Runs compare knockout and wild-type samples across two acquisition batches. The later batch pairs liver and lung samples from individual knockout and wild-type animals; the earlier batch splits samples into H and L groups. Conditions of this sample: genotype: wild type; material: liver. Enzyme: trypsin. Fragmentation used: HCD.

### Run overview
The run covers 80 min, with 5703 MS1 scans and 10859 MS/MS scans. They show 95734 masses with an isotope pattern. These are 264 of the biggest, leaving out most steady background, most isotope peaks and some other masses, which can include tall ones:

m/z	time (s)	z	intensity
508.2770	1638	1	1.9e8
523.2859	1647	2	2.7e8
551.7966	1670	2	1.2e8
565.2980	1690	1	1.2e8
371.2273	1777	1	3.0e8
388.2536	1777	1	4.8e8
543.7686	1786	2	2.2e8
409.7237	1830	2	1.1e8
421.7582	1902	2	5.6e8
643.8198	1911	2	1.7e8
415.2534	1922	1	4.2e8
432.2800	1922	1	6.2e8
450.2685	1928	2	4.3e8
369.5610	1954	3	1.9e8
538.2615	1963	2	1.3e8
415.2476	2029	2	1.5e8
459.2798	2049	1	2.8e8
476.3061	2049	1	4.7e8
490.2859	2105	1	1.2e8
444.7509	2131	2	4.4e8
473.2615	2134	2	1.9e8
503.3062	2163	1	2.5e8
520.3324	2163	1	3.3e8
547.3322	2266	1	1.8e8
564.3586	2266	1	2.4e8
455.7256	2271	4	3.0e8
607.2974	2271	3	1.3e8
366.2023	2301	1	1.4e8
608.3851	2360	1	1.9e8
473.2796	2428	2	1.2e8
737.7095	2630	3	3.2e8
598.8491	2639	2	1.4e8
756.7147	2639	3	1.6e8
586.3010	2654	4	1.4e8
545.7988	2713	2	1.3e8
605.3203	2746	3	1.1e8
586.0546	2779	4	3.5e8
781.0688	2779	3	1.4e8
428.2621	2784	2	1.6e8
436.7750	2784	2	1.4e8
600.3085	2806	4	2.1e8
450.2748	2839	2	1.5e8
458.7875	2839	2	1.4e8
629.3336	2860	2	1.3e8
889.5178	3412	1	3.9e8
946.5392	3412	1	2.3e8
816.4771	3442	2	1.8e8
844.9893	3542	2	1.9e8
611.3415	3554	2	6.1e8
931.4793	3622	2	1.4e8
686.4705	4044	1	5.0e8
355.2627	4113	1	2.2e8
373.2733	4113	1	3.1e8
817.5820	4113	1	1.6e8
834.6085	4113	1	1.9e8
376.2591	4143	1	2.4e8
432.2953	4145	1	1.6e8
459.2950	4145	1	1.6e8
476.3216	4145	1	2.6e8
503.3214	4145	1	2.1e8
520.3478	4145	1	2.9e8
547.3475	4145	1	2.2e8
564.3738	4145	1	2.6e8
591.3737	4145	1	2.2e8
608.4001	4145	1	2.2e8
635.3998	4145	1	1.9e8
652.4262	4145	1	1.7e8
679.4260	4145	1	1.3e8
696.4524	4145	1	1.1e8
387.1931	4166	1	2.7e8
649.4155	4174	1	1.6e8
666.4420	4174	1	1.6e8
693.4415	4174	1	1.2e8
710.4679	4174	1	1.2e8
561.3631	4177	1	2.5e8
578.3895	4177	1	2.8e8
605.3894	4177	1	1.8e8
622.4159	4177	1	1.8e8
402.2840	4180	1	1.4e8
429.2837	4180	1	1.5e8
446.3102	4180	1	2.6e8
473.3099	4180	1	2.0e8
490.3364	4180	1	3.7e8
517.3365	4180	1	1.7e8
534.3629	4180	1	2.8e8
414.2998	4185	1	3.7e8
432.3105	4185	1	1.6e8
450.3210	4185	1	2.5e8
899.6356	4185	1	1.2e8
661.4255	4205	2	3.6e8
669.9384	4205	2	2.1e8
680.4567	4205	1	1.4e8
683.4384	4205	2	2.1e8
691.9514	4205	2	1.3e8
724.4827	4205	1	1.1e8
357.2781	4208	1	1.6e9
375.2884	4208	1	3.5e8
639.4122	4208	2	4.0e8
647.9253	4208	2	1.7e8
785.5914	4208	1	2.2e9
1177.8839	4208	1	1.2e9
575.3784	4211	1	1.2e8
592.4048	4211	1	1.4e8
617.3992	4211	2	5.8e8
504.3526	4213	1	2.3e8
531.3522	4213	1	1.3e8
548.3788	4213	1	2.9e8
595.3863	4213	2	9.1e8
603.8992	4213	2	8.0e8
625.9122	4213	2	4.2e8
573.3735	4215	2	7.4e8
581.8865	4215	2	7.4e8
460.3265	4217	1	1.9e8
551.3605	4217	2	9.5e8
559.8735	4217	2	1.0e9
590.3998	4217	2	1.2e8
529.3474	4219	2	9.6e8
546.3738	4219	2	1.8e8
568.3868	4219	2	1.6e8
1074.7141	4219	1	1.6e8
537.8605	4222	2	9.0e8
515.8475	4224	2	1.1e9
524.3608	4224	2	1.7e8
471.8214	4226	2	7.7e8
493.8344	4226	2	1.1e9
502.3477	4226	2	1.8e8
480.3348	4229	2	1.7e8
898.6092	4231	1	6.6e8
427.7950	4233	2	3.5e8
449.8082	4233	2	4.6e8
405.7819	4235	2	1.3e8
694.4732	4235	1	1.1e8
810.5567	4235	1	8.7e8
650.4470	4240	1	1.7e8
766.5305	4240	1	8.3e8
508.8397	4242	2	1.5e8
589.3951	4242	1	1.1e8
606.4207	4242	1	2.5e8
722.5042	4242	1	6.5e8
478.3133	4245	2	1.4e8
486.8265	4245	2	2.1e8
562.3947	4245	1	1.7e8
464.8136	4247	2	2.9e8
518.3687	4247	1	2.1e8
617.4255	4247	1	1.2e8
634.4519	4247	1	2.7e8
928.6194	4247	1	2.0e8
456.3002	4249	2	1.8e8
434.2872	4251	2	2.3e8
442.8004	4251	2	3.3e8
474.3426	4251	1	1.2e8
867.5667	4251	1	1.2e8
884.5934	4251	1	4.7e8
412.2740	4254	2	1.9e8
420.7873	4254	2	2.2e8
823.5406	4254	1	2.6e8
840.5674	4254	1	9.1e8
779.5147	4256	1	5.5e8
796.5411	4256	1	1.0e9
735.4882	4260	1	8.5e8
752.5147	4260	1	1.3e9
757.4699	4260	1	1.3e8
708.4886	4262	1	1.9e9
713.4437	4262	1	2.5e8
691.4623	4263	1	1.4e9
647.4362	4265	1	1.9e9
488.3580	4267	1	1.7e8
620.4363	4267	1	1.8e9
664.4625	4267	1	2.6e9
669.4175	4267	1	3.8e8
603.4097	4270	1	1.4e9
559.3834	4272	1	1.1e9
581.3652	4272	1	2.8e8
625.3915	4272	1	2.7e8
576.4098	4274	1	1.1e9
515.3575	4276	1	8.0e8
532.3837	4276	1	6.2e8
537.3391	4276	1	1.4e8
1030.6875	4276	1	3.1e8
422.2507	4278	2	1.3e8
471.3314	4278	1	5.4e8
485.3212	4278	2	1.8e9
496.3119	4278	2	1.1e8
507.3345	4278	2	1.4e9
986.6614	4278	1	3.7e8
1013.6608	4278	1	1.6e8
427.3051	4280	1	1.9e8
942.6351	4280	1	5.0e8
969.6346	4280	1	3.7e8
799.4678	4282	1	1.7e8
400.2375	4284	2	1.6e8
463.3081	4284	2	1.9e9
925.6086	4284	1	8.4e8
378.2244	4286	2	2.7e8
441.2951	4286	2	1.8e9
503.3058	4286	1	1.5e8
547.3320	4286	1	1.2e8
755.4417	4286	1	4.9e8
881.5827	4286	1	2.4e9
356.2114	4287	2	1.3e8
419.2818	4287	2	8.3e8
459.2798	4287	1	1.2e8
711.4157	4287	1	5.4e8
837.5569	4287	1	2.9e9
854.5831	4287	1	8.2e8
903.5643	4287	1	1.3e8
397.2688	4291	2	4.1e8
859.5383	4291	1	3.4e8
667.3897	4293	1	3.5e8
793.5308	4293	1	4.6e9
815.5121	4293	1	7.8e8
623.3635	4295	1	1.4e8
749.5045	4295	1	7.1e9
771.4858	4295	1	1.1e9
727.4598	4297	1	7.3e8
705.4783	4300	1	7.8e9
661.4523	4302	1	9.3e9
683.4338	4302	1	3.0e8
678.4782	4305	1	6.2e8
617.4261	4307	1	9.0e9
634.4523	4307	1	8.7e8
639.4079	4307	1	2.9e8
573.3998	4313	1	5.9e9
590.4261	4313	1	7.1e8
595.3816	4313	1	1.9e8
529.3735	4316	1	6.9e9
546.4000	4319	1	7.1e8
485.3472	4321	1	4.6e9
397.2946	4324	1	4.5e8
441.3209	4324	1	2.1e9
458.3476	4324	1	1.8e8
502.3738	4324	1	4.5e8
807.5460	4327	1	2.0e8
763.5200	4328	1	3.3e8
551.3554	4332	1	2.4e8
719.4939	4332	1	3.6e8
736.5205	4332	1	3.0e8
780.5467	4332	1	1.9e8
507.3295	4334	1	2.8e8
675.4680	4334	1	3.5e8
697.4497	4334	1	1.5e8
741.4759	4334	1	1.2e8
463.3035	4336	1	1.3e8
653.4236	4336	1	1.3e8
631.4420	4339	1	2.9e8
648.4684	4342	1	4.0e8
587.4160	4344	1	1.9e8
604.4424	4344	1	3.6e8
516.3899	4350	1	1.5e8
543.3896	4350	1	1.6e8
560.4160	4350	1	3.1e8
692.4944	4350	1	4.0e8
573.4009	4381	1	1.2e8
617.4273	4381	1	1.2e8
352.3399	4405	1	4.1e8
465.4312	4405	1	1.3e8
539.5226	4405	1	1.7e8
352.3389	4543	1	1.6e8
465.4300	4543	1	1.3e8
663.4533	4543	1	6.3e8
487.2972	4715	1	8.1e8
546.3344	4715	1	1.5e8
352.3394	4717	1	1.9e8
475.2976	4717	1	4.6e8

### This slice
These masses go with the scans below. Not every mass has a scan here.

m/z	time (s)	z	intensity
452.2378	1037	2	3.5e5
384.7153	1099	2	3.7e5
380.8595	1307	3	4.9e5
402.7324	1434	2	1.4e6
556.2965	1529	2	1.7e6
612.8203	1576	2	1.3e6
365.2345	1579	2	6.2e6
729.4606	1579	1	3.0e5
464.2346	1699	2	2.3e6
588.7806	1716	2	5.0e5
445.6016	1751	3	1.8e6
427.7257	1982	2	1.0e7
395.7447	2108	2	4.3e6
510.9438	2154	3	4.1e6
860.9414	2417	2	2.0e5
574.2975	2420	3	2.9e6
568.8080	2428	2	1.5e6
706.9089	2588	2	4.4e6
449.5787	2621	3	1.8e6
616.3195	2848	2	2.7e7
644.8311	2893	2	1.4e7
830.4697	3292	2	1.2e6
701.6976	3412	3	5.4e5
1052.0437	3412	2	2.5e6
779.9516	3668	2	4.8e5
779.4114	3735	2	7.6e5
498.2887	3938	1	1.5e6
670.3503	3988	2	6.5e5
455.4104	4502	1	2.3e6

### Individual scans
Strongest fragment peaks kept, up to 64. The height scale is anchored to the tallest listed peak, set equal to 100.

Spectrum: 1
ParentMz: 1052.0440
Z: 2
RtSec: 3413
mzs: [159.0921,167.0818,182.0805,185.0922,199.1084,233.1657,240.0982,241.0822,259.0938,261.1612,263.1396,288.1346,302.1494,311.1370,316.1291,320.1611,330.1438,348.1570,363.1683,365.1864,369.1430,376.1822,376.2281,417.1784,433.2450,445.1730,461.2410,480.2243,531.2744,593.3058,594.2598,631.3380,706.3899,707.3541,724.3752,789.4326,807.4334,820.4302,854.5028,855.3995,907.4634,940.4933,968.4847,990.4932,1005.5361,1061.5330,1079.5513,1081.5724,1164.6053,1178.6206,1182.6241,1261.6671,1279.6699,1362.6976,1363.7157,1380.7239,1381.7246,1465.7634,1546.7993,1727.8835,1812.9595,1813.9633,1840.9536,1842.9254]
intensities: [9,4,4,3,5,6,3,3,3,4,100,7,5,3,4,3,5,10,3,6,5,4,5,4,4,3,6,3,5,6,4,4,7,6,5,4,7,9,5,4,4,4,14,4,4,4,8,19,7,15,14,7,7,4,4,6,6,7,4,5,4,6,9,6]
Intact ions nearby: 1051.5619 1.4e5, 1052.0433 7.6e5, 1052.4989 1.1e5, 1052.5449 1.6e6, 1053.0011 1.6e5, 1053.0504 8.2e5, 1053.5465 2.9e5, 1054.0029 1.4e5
Matched peaks: y(2) (263.1396); y(3) (376.2281); y(17) (1842.9254); b(2) (261.1612); b(3) (376.1822); b(8) (855.3995); b(9) (968.4847); b(10) (1081.5724); b(11) (1182.6241); b(12) (1279.6699); b(13) (1380.7239); b(16) (1727.8835); b(17) (1840.9536); b(11)-H2O (1164.6053); b(12)-H2O (1261.6671); b(12)-H2O 2+ (631.3380); b(13)-H2O (1362.6976); b(15)-H2O (1546.7993); a(2) (233.1657); a(9) (940.4933); a(17) (1812.9595); internal-PS-H2O (167.0818); internal-PS (185.0922); internal-PT (199.1084); internal-PSY-H2O (330.1438); internal-PSY (348.1570); internal-PSYL (461.2410); internal-PTGSH (480.2243); internal-PTGSHL (593.3058); b(13) 13C (1381.7246); a(17) 13C (1813.9633)
Call: FLDPTGSHLITPTPSYLPF
Est. probability: 99%

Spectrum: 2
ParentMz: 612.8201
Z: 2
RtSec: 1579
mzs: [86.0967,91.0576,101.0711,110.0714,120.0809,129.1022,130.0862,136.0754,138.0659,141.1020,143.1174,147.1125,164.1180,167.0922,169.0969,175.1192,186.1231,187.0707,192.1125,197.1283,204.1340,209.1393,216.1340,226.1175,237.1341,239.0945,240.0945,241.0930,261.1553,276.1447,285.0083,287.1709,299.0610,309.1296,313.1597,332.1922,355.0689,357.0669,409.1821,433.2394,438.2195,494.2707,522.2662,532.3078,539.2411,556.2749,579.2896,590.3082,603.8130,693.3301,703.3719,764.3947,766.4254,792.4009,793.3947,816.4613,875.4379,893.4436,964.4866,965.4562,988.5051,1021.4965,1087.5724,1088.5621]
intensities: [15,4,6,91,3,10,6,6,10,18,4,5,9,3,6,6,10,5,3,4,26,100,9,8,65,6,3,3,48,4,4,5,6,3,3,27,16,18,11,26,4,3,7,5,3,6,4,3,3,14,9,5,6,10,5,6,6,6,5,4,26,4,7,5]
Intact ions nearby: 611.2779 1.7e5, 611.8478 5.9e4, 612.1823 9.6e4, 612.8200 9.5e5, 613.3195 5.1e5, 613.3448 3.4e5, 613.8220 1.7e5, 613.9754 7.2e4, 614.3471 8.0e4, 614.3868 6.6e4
Matched peaks: nothing assigned
Call: unassigned

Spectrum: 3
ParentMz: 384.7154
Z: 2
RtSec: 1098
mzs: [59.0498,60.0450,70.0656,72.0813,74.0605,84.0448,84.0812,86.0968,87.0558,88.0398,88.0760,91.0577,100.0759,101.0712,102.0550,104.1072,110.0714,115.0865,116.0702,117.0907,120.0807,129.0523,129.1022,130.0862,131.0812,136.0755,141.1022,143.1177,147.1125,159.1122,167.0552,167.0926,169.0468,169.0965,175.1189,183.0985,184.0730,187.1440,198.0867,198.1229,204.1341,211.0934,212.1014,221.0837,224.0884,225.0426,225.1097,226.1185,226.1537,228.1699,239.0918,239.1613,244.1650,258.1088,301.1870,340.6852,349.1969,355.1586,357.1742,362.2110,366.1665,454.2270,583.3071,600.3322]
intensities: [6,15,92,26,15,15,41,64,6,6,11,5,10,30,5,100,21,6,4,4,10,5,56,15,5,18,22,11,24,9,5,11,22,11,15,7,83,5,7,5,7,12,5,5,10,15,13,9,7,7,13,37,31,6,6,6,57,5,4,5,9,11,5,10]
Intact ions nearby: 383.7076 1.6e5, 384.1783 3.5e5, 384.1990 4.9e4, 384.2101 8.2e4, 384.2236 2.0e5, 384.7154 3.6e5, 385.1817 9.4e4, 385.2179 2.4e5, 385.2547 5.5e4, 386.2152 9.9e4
Matched peaks: y(1) (147.1125); y(2) (244.1650); y(5) (600.3322); y(6) 2+ (349.1969); b(2) (169.0965); y(1)-H2O (129.1022); y(1)-NH3 (130.0862); y(2)-H2O (226.1537); y(5)-NH3 (583.3071); y(6)-NH3 2+ (340.6852); a(2) (141.1022); internal-PQE (355.1586); internal-QEV (357.1742); internal-PQEV (454.2270); P immonium (70.0656); V immonium (72.0813); E-H2O immonium (84.0448); K-NH3 immonium (84.0812); Q immonium (101.0712); E immonium (102.0550)
Call: APQEVPK
Est. probability: 95%

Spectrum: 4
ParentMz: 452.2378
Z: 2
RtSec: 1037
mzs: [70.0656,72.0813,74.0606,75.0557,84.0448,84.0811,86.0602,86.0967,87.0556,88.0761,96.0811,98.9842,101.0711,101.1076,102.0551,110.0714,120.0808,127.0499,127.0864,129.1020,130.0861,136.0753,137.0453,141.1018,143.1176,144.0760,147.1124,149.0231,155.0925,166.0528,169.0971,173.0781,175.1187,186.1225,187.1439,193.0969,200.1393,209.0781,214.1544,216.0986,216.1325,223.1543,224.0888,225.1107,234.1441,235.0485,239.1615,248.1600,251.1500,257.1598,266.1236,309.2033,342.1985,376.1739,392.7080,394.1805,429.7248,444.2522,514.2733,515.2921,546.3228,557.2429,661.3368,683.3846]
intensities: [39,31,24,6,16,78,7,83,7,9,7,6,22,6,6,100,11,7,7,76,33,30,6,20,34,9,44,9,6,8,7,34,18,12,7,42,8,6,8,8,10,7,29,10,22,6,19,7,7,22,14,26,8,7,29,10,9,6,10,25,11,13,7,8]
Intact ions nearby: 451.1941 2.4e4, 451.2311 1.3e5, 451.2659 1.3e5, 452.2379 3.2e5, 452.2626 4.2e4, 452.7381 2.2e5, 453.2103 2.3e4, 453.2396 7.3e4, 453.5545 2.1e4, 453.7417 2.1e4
Matched peaks: y(1) (147.1124); y(2) (234.1441); b(2) (266.1236); b(3) (394.1805); b(4) (557.2429); y(1)-H2O (129.1020); y(1)-NH3 (130.0861); y(2)-H2O (216.1325); b(3)-H2O (376.1739); Q-NH3 immonium (84.0448); K-NH3 immonium (84.0811); L/I immonium (86.0967); Q immonium (101.0711); K immonium (101.1076); H immonium (110.0714); Y immonium (136.0753)
Call: HQQYLSK
Est. probability: 95%

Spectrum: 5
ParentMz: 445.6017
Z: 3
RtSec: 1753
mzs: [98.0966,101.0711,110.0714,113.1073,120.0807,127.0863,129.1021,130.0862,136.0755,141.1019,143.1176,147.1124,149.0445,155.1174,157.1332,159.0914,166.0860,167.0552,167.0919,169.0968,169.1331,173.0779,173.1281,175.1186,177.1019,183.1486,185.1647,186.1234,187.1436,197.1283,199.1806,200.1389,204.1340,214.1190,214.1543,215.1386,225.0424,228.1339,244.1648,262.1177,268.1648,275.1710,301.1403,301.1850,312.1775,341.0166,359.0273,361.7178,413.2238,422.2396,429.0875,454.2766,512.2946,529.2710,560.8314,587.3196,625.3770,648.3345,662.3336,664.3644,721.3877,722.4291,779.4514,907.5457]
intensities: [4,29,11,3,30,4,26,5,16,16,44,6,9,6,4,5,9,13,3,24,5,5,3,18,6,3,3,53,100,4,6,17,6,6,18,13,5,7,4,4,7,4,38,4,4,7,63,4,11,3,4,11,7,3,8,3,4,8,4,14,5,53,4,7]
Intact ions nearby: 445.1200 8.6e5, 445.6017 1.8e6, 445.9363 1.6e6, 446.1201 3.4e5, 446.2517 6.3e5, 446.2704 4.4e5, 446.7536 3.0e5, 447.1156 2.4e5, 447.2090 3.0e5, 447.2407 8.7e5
Matched peaks: y(1) (175.1186); y(2) (312.1775); y(3) (413.2238); y(4) (512.2946); y(5) (625.3770); y(6) (722.4291); y(6) 2+ (361.7178); y(7) (907.5457); y(7) 2+ (454.2766); y(9) 2+ (560.8314); b(2) (215.1386); b(2)-H2O (197.1283); a(2) (187.1436); a(3) (301.1850); H immonium (110.0714)
Call: TLNVK[Carbamidomethyl]PLVTHR
Est. probability: 90%

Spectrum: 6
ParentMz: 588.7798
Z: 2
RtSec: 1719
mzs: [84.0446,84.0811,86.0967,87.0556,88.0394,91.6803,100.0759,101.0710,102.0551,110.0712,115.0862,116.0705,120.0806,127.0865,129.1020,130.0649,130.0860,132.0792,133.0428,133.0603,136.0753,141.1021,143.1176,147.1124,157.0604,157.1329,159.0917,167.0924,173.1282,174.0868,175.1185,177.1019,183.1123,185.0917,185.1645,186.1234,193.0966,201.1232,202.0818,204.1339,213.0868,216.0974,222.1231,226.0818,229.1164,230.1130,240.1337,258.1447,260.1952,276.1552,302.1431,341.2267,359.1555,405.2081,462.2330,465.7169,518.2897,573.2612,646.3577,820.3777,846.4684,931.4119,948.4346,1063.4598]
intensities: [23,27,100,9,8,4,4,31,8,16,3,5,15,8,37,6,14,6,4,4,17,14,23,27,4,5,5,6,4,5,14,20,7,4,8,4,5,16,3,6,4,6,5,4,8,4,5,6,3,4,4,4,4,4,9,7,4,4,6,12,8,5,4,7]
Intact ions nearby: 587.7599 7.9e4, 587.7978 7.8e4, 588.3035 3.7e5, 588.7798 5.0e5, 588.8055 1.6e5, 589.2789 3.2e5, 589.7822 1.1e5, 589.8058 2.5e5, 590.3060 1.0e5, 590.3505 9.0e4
Matched peaks: y(1) (147.1124); y(2) (276.1552); y(3) (462.2330); y(6) (820.3777); y(7) (948.4346); y(8) (1063.4598); b(2) (229.1164); y(1)-H2O (129.1020); y(1)-NH3 (130.0860); y(2)-H2O (258.1447); y(4)-NH3 (573.2612); y(7)-NH3 (931.4119); y(7)-H2O 2+ (465.7169); a(2) (201.1232); internal-QTE (359.1555); E-H2O immonium (84.0446); K-NH3 immonium (84.0811); L/I immonium (86.0967); D immonium (88.0394); Q immonium (101.0710); E immonium (102.0551); W immonium (159.0917)
Call: LDQTEQWEK
Est. probability: 99%

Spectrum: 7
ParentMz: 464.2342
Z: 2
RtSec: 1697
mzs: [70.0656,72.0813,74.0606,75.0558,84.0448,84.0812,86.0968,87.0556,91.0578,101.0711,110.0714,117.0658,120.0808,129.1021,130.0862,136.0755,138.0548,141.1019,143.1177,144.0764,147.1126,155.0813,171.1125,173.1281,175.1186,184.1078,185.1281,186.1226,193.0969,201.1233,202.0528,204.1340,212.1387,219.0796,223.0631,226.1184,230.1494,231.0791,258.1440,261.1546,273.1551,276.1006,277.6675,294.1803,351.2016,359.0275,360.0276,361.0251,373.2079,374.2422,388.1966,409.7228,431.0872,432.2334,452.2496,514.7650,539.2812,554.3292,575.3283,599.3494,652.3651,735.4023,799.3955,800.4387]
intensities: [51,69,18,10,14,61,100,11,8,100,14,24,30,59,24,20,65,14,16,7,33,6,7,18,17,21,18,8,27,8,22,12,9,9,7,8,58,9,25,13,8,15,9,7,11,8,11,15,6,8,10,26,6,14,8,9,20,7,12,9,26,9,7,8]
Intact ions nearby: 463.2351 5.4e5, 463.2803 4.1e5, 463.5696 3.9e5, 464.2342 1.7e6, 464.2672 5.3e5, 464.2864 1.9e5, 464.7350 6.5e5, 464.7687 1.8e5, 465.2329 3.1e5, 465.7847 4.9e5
Matched peaks: y(1) (147.1126); y(2) (294.1803); y(3) (351.2016); y(4) (452.2496); y(5) (539.2812); y(6) (652.3651); y(7) (799.3955); b(2) (276.1006); y(1)-H2O (129.1021); y(1)-NH3 (130.0862); y(7)-CH4SO (735.4023); a(1) (101.0711); prec-CH4SO 2+ (432.2334); T immonium (74.0606); K-NH3 immonium (84.0812); L/I immonium (86.0968); F immonium (120.0808)
Call: [Carbamidomethyl]-AM[Oxidation]LSTGFK
Est. probability: 75%
Other candidates: anything else, probability 25%

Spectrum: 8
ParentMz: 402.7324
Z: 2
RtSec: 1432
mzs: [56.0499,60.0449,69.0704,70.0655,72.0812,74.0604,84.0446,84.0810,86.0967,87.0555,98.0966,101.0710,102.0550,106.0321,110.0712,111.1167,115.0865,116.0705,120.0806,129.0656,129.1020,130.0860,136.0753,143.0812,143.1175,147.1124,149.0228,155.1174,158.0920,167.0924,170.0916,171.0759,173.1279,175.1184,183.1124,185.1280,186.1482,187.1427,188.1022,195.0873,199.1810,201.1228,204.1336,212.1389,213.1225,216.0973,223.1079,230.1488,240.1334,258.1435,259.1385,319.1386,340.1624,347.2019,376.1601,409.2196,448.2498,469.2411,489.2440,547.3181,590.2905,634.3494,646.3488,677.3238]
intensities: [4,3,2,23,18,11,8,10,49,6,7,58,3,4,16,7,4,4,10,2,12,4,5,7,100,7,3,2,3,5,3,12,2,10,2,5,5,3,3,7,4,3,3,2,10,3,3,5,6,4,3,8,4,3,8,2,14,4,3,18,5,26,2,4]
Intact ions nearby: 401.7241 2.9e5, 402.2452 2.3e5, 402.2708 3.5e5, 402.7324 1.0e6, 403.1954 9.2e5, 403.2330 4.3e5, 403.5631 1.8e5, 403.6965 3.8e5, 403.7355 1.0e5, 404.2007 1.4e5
Matched peaks: y(1) (175.1184); y(3) (347.2019); y(4) (448.2498); y(5) (547.3181); y(6) (634.3494); b(2) (258.1435); y(1)-NH3 (158.0920); y(2)-NH3 (259.1385); b(2)-H2O (240.1334); a(1) (143.1175); a(2) (230.1488); internal-VT-CO (173.1279); internal-VT-H2O (183.1124); internal-VT (201.1228); S immonium (60.0449); V immonium (72.0812); T immonium (74.0604); L/I immonium (86.0967)
Call: [Carbamidomethyl]-LSVTATR
Est. probability: 85%
Other candidates: anything else, probability 15%

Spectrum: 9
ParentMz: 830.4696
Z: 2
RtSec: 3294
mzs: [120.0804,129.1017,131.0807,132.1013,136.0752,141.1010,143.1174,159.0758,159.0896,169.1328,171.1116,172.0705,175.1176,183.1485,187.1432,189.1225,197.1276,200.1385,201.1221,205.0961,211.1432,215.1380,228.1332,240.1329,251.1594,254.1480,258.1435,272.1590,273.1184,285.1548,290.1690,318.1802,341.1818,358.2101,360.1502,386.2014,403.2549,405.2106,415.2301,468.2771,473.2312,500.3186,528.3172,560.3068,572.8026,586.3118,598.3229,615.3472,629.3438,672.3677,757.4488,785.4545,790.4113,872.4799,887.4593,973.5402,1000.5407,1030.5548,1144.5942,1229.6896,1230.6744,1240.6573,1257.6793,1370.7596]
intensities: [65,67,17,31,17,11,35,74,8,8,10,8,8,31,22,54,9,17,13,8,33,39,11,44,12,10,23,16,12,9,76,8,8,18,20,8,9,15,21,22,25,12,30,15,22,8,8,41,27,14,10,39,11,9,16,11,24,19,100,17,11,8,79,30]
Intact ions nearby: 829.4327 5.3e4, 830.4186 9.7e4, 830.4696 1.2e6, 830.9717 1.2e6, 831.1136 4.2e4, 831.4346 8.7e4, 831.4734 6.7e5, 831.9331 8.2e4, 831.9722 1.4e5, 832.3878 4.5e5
Matched peaks: y(1) (132.1013); y(2) (189.1225); y(3) (290.1690); y(4) (403.2549); b(2) (258.1435); b(4) (468.2771); b(5) (615.3472); b(6) (672.3677); b(7) (785.4545); b(8) (872.4799); b(9) (973.5402); b(10) (1030.5548); b(11) (1144.5942); b(11) 2+ (572.8026); b(12) (1257.6793); b(12) 2+ (629.3438); b(13) (1370.7596); y(2)-H2O (171.1116); y(3)-H2O (272.1590); b(2)-H2O (240.1329); b(5)-NH3 (598.3229); b(12)-NH3 (1240.6573); a(12) (1229.6896); internal-TG-CO (131.0807); internal-TG (159.0758); internal-GN (172.0705); internal-PL-CO (183.1485); internal-IT-CO (187.1432); internal-IT-H2O (197.1276); internal-NI-CO (200.1385); internal-IS (201.1221); internal-FG (205.0961); internal-PL (211.1432); internal-IT (215.1380); internal-NI (228.1332); internal-TGN (273.1184); internal-GNI (285.1548); internal-LFG (318.1802); internal-PLF (358.2101); internal-STGN (360.1502); internal-TGNI (386.2014); internal-FGIS (405.2106); internal-PLFG (415.2301); internal-PLFGI (528.3172); F immonium (120.0804)
Call: KEPLFGISTGNIITGL
Est. probability: 50%
Other candidates: KEPLFGISTGNLITGL, probability 50%
The I/L forms fit the peaks equally well.

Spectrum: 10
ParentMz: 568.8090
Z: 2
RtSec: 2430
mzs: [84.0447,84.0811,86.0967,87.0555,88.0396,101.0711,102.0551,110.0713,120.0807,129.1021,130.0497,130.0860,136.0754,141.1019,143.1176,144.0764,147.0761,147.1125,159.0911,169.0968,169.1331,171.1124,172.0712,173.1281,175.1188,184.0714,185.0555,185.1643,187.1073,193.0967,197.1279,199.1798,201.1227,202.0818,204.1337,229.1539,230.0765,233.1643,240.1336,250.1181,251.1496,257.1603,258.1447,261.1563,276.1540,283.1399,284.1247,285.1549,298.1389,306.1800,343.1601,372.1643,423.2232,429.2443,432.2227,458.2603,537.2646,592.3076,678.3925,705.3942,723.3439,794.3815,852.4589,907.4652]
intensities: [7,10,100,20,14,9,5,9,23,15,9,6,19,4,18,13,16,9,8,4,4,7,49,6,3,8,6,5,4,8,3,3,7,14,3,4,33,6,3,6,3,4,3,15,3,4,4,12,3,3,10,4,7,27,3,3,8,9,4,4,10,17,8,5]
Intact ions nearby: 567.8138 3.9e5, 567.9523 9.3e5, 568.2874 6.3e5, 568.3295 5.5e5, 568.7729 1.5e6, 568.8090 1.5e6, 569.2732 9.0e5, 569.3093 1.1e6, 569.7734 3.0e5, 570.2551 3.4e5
Matched peaks: y(1) (147.1125); y(4) (429.2443); y(5) (592.3076); y(6) (705.3942); b(1) (171.1124); b(3) (432.2227); y(1)-H2O (129.1021); y(1)-NH3 (130.0860); y(2)-H2O (257.1603); y(2)-NH3 (258.1447); a(1) (143.1176); internal-PGQ (283.1399); Q-NH3 immonium (84.0447); K-NH3 immonium (84.0811); L/I immonium (86.0967); N immonium (87.0555); Q immonium (101.0711); F immonium (120.0807); Y immonium (136.0754)
Call: [Carbamidomethyl]-IFNLYPGQK
Est. probability: 60%
Other candidates: [Carbamidomethyl]-INFLYPGQK, probability 10%; anything else, probability 30%
The order of two neighbouring residues is in doubt.

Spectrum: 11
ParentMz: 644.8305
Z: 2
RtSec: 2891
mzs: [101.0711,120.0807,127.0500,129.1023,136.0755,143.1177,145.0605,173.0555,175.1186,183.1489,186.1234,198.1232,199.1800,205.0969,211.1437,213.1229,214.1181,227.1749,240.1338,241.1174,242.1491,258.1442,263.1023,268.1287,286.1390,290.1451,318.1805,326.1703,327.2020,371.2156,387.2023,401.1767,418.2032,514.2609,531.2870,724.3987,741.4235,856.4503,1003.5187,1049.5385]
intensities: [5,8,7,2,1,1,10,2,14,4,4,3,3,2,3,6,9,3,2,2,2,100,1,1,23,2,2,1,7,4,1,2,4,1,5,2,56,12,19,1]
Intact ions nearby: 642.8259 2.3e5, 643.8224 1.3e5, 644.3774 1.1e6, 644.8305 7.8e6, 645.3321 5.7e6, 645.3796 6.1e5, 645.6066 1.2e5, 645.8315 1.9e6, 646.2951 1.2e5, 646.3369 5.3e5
Matched peaks: y(1) (175.1186); y(2) (290.1451); y(3) (418.2032); y(4) (531.2870); y(6) (741.4235); y(6) 2+ (371.2156); y(7) (856.4503); y(8) (1003.5187); b(1) (173.0555); b(2) (286.1390); y(3)-NH3 (401.1767); y(4)-NH3 (514.2609); y(6)-NH3 (724.3987); b(2)-H2O (268.1287); a(1) (145.0605); a(2) (258.1442); internal-PI-CO (183.1489); internal-II-CO (199.1800); internal-PI (211.1437); internal-II (227.1749); internal-IQ (242.1491); internal-FD (263.1023); internal-DPI (326.1703); Q immonium (101.0711); F immonium (120.0807)
Call: [Carbamidomethyl]-DLFDPIIQDR
Est. probability: 85%
Other candidates: anything else, probability 15%

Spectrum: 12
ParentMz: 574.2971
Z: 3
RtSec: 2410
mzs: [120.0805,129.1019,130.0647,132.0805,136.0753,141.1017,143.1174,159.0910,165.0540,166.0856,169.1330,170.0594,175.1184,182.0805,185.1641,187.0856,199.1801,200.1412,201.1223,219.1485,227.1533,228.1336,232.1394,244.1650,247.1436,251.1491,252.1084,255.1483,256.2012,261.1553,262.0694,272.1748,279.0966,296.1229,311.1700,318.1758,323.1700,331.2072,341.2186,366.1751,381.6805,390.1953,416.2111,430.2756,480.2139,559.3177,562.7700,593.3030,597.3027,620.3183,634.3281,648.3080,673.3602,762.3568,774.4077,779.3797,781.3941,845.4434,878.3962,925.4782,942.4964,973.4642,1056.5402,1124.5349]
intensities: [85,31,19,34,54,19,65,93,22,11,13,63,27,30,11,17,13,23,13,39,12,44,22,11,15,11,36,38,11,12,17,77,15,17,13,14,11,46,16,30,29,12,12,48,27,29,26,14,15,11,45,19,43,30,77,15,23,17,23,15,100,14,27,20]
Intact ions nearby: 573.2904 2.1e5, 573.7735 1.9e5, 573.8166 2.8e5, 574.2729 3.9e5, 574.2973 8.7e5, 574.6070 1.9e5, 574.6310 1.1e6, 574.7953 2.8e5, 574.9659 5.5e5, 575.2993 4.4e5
Matched peaks: y(1) (175.1184); y(2) (232.1394); y(3) (331.2072); y(4) (430.2756); y(5) (559.3177); y(6) (673.3602); y(7) (774.4077); y(8) (845.4434); y(9) (942.4964); y(10) (1056.5402); y(11) 2+ (597.3027); b(6) (779.3797); b(6) 2+ (390.1953); y(9)-NH3 (925.4782); b(6)-NH3 (762.3568); b(6)-NH3 2+ (381.6805); a(2) (272.1748); internal-DIH (366.1751); W immonium (159.0910)
Call: WIDIHNPATNEVVGR
Est. probability: 99%

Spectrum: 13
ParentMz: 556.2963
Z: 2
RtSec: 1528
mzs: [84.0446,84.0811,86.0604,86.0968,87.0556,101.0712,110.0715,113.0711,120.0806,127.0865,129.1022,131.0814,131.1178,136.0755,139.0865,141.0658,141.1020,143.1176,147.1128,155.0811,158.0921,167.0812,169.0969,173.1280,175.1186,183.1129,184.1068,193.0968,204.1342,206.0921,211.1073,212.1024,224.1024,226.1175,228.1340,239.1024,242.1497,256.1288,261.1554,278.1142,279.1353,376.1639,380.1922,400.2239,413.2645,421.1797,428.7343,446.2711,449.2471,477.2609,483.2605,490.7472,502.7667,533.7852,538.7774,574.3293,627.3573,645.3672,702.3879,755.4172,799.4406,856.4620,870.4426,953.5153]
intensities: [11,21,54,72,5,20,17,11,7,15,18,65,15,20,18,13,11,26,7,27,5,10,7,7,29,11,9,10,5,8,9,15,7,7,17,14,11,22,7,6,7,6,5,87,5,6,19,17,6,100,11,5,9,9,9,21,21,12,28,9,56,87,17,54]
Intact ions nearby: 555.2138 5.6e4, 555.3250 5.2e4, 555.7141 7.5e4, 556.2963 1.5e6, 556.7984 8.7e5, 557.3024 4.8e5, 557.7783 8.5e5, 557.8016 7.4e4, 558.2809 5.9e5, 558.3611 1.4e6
Matched peaks: y(1) (175.1186); y(4) (446.2711); y(5) (574.3293); y(6) (645.3672); y(7) (702.3879); y(8) (799.4406); y(8) 2+ (400.2239); y(9) (856.4620); y(9) 2+ (428.7343); y(10) (953.5153); y(10) 2+ (477.2609); b(2) (256.1288); y(1)-NH3 (158.0921); y(6)-H2O (627.3573); a(1) (131.0814); a(2) (228.1340); internal-PG-CO (127.0865); internal-PG (155.0811); internal-GPG (212.1024); internal-PGA (226.1175); internal-PGPGA (380.1922); Q-NH3 immonium (84.0446); L/I immonium (86.0968); Q immonium (101.0712)
Call: [Carbamidomethyl]-TPGPGAQSALR
Est. probability: 70%
Other candidates: anything else, probability 30%

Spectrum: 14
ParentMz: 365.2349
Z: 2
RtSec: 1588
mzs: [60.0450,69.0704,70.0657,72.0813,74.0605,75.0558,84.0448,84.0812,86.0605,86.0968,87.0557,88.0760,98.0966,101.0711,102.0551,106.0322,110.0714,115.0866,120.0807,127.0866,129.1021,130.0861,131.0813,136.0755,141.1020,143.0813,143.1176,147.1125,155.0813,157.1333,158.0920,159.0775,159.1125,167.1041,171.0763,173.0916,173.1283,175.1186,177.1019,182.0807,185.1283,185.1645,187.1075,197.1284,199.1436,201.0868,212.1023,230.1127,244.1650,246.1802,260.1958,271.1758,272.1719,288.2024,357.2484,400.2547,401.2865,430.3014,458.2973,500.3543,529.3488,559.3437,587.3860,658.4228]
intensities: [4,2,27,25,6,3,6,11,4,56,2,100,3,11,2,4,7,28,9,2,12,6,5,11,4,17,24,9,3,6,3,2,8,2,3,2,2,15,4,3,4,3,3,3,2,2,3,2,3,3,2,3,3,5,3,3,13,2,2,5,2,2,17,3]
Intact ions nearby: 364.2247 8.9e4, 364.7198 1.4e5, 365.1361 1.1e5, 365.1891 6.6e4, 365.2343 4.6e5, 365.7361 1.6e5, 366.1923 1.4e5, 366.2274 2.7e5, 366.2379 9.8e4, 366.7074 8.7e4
Matched peaks: y(1) (175.1186); y(2) (288.2024); y(3) (401.2865); y(4) (500.3543); y(5) (587.3860); y(6) (658.4228); b(2) (143.0813); b(3) (230.1127); y(1)-NH3 (158.0920); y(2)-NH3 (271.1758); b(3)-H2O (212.1023); a(2) (115.0866); S immonium (60.0450); V immonium (72.0813); L/I immonium (86.0968)
Call: AASVIIR
Est. probability: 99%

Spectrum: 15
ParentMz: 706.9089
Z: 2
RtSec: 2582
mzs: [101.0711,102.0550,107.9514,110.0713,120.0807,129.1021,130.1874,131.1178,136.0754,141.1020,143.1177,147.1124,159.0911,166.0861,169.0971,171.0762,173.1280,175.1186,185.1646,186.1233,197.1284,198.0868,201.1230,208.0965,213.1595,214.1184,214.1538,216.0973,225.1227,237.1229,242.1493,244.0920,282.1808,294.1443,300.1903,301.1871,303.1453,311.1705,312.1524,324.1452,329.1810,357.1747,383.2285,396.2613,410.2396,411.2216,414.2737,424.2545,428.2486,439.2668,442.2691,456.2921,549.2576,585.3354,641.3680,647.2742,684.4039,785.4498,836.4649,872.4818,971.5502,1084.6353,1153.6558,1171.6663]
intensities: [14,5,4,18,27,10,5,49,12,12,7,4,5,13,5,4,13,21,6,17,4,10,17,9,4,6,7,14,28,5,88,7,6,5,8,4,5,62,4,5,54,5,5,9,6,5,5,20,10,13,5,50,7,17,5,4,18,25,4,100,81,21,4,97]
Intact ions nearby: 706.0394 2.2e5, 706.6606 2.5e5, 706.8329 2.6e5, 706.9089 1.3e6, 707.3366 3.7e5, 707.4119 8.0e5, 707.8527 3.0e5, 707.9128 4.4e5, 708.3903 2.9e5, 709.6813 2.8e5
Matched peaks: y(1) (175.1186); y(4) (456.2921); y(5) (585.3354); y(6) (684.4039); y(7) (785.4498); y(8) (872.4818); y(9) (971.5502); y(10) (1084.6353); y(11) (1171.6663); b(2) (242.1493); b(3) (329.1810); b(4) (442.2691); y(4)-NH3 (439.2668); y(11)-H2O (1153.6558); b(2)-NH3 (225.1227); b(3)-H2O (311.1705); b(3)-NH3 (312.1524); b(4)-H2O (424.2545); a(2) (214.1538); a(3) (301.1871); a(4) (414.2737); internal-PA-CO (141.1020); internal-PA (169.0971); internal-SI-CO (173.1280); internal-IV-CO (185.1646); internal-QS-H2O (198.0868); internal-SI (201.1230); internal-IV (213.1595); internal-QS (216.0973); internal-PAL (282.1808); internal-SIV (300.1903); internal-EPAL (411.2216); internal-QSIV (428.2486); Q immonium (101.0711); E immonium (102.0550)
Call: IQSIVSTVEPALR
Est. probability: 99%

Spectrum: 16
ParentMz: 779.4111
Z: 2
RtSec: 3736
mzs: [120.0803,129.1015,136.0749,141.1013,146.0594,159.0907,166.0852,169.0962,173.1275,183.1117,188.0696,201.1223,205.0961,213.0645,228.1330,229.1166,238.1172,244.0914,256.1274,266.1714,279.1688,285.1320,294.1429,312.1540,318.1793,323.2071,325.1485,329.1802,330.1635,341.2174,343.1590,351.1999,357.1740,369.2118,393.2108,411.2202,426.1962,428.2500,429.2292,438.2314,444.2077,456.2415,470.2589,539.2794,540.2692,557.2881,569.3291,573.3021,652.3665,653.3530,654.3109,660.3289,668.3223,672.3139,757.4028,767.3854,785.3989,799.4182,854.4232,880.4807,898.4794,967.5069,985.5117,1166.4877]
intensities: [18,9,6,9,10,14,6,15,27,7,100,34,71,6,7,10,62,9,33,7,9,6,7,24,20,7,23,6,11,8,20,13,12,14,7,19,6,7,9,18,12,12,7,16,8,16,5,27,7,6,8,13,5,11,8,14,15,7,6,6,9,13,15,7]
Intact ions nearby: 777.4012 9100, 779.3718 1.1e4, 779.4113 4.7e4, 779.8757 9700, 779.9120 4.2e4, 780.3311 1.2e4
Matched peaks: y(1) (205.0961); y(2) (318.1793); y(5) (573.3021); y(6) (660.3289); b(2) (229.1166); b(3) (330.1635); b(4) (429.2292); b(5) (557.2881); b(6) (672.3139); b(7) (785.3989); b(8) (898.4794); b(9) (985.5117); b(3)-H2O (312.1540); b(4)-H2O (411.2202); b(5)-H2O (539.2794); b(6)-H2O (654.3109); b(7)-H2O (767.3854); b(9)-H2O (967.5069); a(2) (201.1223); a(7) (757.4028); internal-PA-CO (141.1013); internal-PA (169.0962); internal-VQ (228.1330); internal-SPA-H2O (238.1172); internal-QD (244.0914); internal-SPA (256.1274); internal-TVQ (329.1802); internal-VQD (343.1590); internal-QDL (357.1740); internal-LSPA (369.2118); internal-VTVQ (428.2500); internal-TVQD (444.2077); internal-VQDL (456.2415); internal-QDLL (470.2589); W immonium (159.0907)
Call: EVTVQDLLSPASIW
Est. probability: 99%

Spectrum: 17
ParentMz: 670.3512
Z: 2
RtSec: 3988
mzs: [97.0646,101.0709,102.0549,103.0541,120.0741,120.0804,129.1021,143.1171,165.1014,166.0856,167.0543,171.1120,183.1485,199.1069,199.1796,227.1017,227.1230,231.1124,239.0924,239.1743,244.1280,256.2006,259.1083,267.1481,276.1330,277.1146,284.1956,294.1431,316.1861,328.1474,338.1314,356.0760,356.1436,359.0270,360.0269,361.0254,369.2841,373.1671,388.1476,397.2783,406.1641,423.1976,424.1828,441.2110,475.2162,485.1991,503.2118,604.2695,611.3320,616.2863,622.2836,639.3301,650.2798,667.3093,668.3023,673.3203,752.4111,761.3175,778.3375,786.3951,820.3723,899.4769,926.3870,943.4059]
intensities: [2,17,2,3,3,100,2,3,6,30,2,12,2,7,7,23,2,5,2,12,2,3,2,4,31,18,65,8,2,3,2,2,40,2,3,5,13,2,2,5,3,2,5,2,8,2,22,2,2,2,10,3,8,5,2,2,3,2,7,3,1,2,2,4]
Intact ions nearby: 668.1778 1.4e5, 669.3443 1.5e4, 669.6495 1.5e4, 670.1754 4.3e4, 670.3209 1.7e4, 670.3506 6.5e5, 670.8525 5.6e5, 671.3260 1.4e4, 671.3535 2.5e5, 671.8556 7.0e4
Matched peaks: y(1) (166.0856); y(2) (294.1431); y(3) (441.2110); y(7) (943.4059); b(2) (171.1120); b(3) (284.1956); b(4) (397.2783); b(7) (752.4111); b(8) (899.4769); y(2)-H2O (276.1330); y(2)-NH3 (277.1146); y(3)-H2O (423.1976); y(3)-NH3 (424.1828); y(7)-NH3 (926.3870); a(2) (143.1171); a(3) (256.2006); a(4) (369.2841); internal-PE-CO (199.1069); internal-PE (227.1017); internal-PEE-H2O (338.1314); internal-PEE (356.1436); internal-PEEF (503.2118); internal-PEEFF (650.2798); internal-PEEFFQ (778.3375); Q immonium (101.0709); E immonium (102.0549); F immonium (120.0804)
Call: LGLIPEEFFQF
Est. probability: 99%

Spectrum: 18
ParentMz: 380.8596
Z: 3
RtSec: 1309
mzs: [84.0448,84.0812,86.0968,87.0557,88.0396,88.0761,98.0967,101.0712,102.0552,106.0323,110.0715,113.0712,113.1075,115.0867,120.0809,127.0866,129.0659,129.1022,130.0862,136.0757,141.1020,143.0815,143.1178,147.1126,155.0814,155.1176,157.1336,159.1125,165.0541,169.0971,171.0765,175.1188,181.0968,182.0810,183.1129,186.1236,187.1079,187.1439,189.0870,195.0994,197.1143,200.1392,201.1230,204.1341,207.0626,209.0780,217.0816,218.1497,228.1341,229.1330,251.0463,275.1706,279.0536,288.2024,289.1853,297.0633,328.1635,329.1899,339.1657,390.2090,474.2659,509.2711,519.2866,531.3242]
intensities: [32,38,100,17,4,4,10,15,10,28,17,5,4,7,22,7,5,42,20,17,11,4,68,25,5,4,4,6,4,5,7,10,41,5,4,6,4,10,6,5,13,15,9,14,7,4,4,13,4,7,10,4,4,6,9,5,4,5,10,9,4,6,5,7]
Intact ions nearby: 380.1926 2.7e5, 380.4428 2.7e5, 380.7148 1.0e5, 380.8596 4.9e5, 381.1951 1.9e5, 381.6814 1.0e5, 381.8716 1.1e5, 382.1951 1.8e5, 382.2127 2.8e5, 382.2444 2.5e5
Matched peaks: nothing assigned
Call: no confident match

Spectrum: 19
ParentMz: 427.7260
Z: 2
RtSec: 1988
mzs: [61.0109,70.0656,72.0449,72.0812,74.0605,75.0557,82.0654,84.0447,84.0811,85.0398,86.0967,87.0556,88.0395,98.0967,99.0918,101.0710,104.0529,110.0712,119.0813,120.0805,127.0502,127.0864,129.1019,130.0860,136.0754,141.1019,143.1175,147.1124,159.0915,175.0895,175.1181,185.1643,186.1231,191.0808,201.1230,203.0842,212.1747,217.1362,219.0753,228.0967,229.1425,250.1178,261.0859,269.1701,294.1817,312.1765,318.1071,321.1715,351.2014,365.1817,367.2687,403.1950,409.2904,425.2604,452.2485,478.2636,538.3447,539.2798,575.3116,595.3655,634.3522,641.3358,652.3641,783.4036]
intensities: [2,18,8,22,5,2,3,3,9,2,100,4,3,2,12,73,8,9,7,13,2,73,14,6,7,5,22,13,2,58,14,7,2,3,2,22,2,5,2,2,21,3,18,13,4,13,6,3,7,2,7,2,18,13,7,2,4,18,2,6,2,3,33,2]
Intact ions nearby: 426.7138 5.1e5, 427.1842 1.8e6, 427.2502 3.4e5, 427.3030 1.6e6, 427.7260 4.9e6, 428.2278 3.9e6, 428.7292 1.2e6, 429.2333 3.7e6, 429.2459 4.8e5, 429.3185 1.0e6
Matched peaks: y(1) (147.1124); y(2) (294.1817); y(3) (351.2014); y(4) (452.2485); y(5) (539.2798); y(6) (652.3641); y(7) (783.4036); b(2) (203.0842); b(4) (403.1950); y(1)-H2O (129.1019); y(1)-NH3 (130.0860); y(6)-H2O (634.3522); a(2) (175.0895); T immonium (74.0605); K-NH3 immonium (84.0811); L/I immonium (86.0967); M immonium (104.0529); F immonium (120.0805)
Call: AMLSTGFK
Est. probability: 99%

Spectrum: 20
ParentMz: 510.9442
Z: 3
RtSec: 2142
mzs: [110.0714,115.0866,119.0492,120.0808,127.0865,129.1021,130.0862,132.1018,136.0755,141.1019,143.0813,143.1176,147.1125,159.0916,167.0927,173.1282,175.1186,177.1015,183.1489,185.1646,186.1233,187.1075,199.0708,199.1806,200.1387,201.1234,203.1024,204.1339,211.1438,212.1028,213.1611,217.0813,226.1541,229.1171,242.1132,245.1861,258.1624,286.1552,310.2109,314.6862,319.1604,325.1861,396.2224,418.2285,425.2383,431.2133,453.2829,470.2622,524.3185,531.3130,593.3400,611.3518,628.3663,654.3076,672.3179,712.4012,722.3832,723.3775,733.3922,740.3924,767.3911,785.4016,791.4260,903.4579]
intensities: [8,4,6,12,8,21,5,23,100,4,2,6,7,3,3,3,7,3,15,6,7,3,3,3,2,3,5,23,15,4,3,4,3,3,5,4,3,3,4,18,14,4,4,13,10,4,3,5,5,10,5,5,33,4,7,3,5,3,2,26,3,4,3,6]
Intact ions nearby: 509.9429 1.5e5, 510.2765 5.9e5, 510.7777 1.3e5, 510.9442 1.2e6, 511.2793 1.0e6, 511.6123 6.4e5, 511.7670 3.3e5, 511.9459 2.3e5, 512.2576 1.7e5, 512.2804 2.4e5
Matched peaks: y(1) (147.1125); y(2) (204.1339); y(3) (319.1604); y(4) (418.2285); y(5) (531.3130); y(6) (628.3663); y(6) 2+ (314.6862); y(7) (791.4260); y(7) 2+ (396.2224); b(2) (226.1541); b(4) (453.2829); b(5) (524.3185); b(6) (611.3518); b(7) (740.3924); b(8) (903.4579); y(1)-H2O (129.1021); y(1)-NH3 (130.0862); y(2)-H2O (186.1233); y(2)-NH3 (187.1075); b(6)-H2O (593.3400); b(7)-H2O (722.3832); a(7) (712.4012); internal-PL-CO (183.1489); internal-LV-CO (185.1646); internal-SE-H2O (199.0708); internal-PL (211.1438); internal-PN (212.1028); internal-LV (213.1611); internal-SE (217.0813); internal-PLV (310.2109); internal-PNL (325.1861); internal-PLVD (425.2383); Y immonium (136.0755)
Call: KPNLASEYPLVDGK
Est. probability: 99%

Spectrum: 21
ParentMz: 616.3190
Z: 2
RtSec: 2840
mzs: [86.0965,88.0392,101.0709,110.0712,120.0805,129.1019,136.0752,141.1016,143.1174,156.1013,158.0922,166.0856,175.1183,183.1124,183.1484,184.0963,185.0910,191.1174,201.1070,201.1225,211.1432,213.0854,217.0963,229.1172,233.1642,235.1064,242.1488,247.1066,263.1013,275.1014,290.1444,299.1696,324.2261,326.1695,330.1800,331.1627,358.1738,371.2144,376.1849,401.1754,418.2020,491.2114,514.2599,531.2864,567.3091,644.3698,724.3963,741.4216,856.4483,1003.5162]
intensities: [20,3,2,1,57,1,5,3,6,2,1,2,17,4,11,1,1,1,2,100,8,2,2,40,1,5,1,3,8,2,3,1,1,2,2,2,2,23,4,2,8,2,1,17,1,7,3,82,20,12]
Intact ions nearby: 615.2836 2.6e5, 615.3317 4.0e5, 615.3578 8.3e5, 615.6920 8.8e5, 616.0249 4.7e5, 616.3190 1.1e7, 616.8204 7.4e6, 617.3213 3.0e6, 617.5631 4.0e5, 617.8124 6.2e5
Relative to scan 11, this peptide measures about 57.02 Da lighter. The peaks in common include that scan's y(1), y(2), y(3), y(4), y(6), y(6) 2+, y(7) and y(8). Shifted by that mass: scan 11's b(2) to 229.1172.
Matched peaks: y(1) (175.1183); y(2) (290.1444); y(3) (418.2020); y(4) (531.2864); y(5) (644.3698); y(6) (741.4216); y(6) 2+ (371.2144); y(7) (856.4483); y(8) (1003.5162); b(2) (229.1172); b(3) (376.1849); b(4) (491.2114); y(1)-NH3 (158.0922); y(3)-NH3 (401.1754); y(4)-NH3 (514.2599); y(6)-NH3 (724.3963); b(3)-H2O (358.1738); a(1) (88.0392); a(2) (201.1225); internal-PI-CO (183.1484); internal-DP-CO (185.0910); internal-PI (211.1432); internal-DP (213.0854); internal-FD-CO (235.1064); internal-IQ (242.1488); internal-FD (263.1013); internal-PII (324.2261); internal-DPI (326.1695); internal-PIIQD (567.3091); L/I immonium (86.0965); Q immonium (101.0709); F immonium (120.0805)
Call: DLFDPIIQDR
Est. probability: 99%

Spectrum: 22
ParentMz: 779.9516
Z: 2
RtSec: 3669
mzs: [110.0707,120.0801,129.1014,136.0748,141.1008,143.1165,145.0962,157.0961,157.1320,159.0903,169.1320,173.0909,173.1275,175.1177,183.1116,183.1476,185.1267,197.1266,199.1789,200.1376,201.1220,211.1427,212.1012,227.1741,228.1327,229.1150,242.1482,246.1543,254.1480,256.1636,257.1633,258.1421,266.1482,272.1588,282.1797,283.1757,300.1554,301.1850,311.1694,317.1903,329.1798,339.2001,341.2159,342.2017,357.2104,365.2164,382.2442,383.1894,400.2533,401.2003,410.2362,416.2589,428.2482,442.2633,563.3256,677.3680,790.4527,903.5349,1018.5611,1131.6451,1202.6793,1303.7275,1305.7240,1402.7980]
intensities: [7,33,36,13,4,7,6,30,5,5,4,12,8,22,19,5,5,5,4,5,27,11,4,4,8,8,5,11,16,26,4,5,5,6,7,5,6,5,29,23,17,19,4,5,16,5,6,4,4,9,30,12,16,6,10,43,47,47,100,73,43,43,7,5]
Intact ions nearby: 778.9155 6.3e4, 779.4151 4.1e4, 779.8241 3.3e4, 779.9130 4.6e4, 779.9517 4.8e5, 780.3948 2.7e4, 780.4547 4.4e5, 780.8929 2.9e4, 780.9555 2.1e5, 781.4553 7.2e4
Matched peaks: y(1) (175.1177); y(2) (246.1543); y(3) (317.1903); y(4) (416.2589); y(5) (563.3256); y(6) (677.3680); y(7) (790.4527); y(8) (903.5349); y(9) (1018.5611); y(10) (1131.6451); y(11) (1202.6793); y(12) (1303.7275); y(13) (1402.7980); b(2) (157.0961); b(3) (256.1636); b(4) (357.2104); b(5) (428.2482); b(4)-H2O (339.2001); b(5)-H2O (410.2362); a(2) (129.1014); a(5) (400.2533); internal-TA-CO (145.0962); internal-AI-CO (157.1320); internal-TA (173.0909); internal-VT-CO (173.1275); internal-VT-H2O (183.1116); internal-AI (185.1267); internal-LL-CO (199.1789); internal-LN-CO (200.1376); internal-VT (201.1220); internal-LL (227.1741); internal-LN (228.1327); internal-ID (229.1150); internal-VAA (242.1482); internal-VTA-H2O (254.1480); internal-VTA (272.1588); internal-AID (300.1554); internal-LLN (341.2159); internal-IDL (342.2017); internal-TAID (401.2003); F immonium (120.0801)
Call: GVVTAIDLLNFVAAR
Est. probability: 99%

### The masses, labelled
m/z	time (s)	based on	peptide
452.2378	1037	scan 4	HQQYLSK
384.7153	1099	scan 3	APQEVPK
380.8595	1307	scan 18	not assigned
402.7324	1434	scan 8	[Carbamidomethyl]-LSVTATR
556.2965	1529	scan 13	[Carbamidomethyl]-TPGPGAQSALR (uncertain)
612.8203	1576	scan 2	not assigned
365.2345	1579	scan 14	AASVIIR
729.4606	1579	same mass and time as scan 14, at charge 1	AASVIIR
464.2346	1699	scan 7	[Carbamidomethyl]-AM[Oxidation]LSTGFK (uncertain)
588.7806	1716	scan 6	LDQTEQWEK
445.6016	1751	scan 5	TLNVK[Carbamidomethyl]PLVTHR
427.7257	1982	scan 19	AMLSTGFK
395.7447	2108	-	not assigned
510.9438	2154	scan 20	KPNLASEYPLVDGK
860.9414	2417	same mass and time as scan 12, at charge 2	WIDIHNPATNEVVGR
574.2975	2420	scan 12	WIDIHNPATNEVVGR
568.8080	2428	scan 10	[Carbamidomethyl]-IFNLYPGQK (uncertain)
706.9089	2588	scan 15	IQSIVSTVEPALR
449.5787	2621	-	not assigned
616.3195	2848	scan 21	DLFDPIIQDR
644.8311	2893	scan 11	[Carbamidomethyl]-DLFDPIIQDR
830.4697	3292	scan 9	KEPLFGISTGNIITGL (I or L uncertain)
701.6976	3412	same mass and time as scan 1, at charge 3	FLDPTGSHLITPTPSYLPF
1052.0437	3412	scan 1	FLDPTGSHLITPTPSYLPF
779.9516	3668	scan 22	GVVTAIDLLNFVAAR
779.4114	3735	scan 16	EVTVQDLLSPASIW
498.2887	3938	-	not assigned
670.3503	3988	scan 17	LGLIPEEFFQF
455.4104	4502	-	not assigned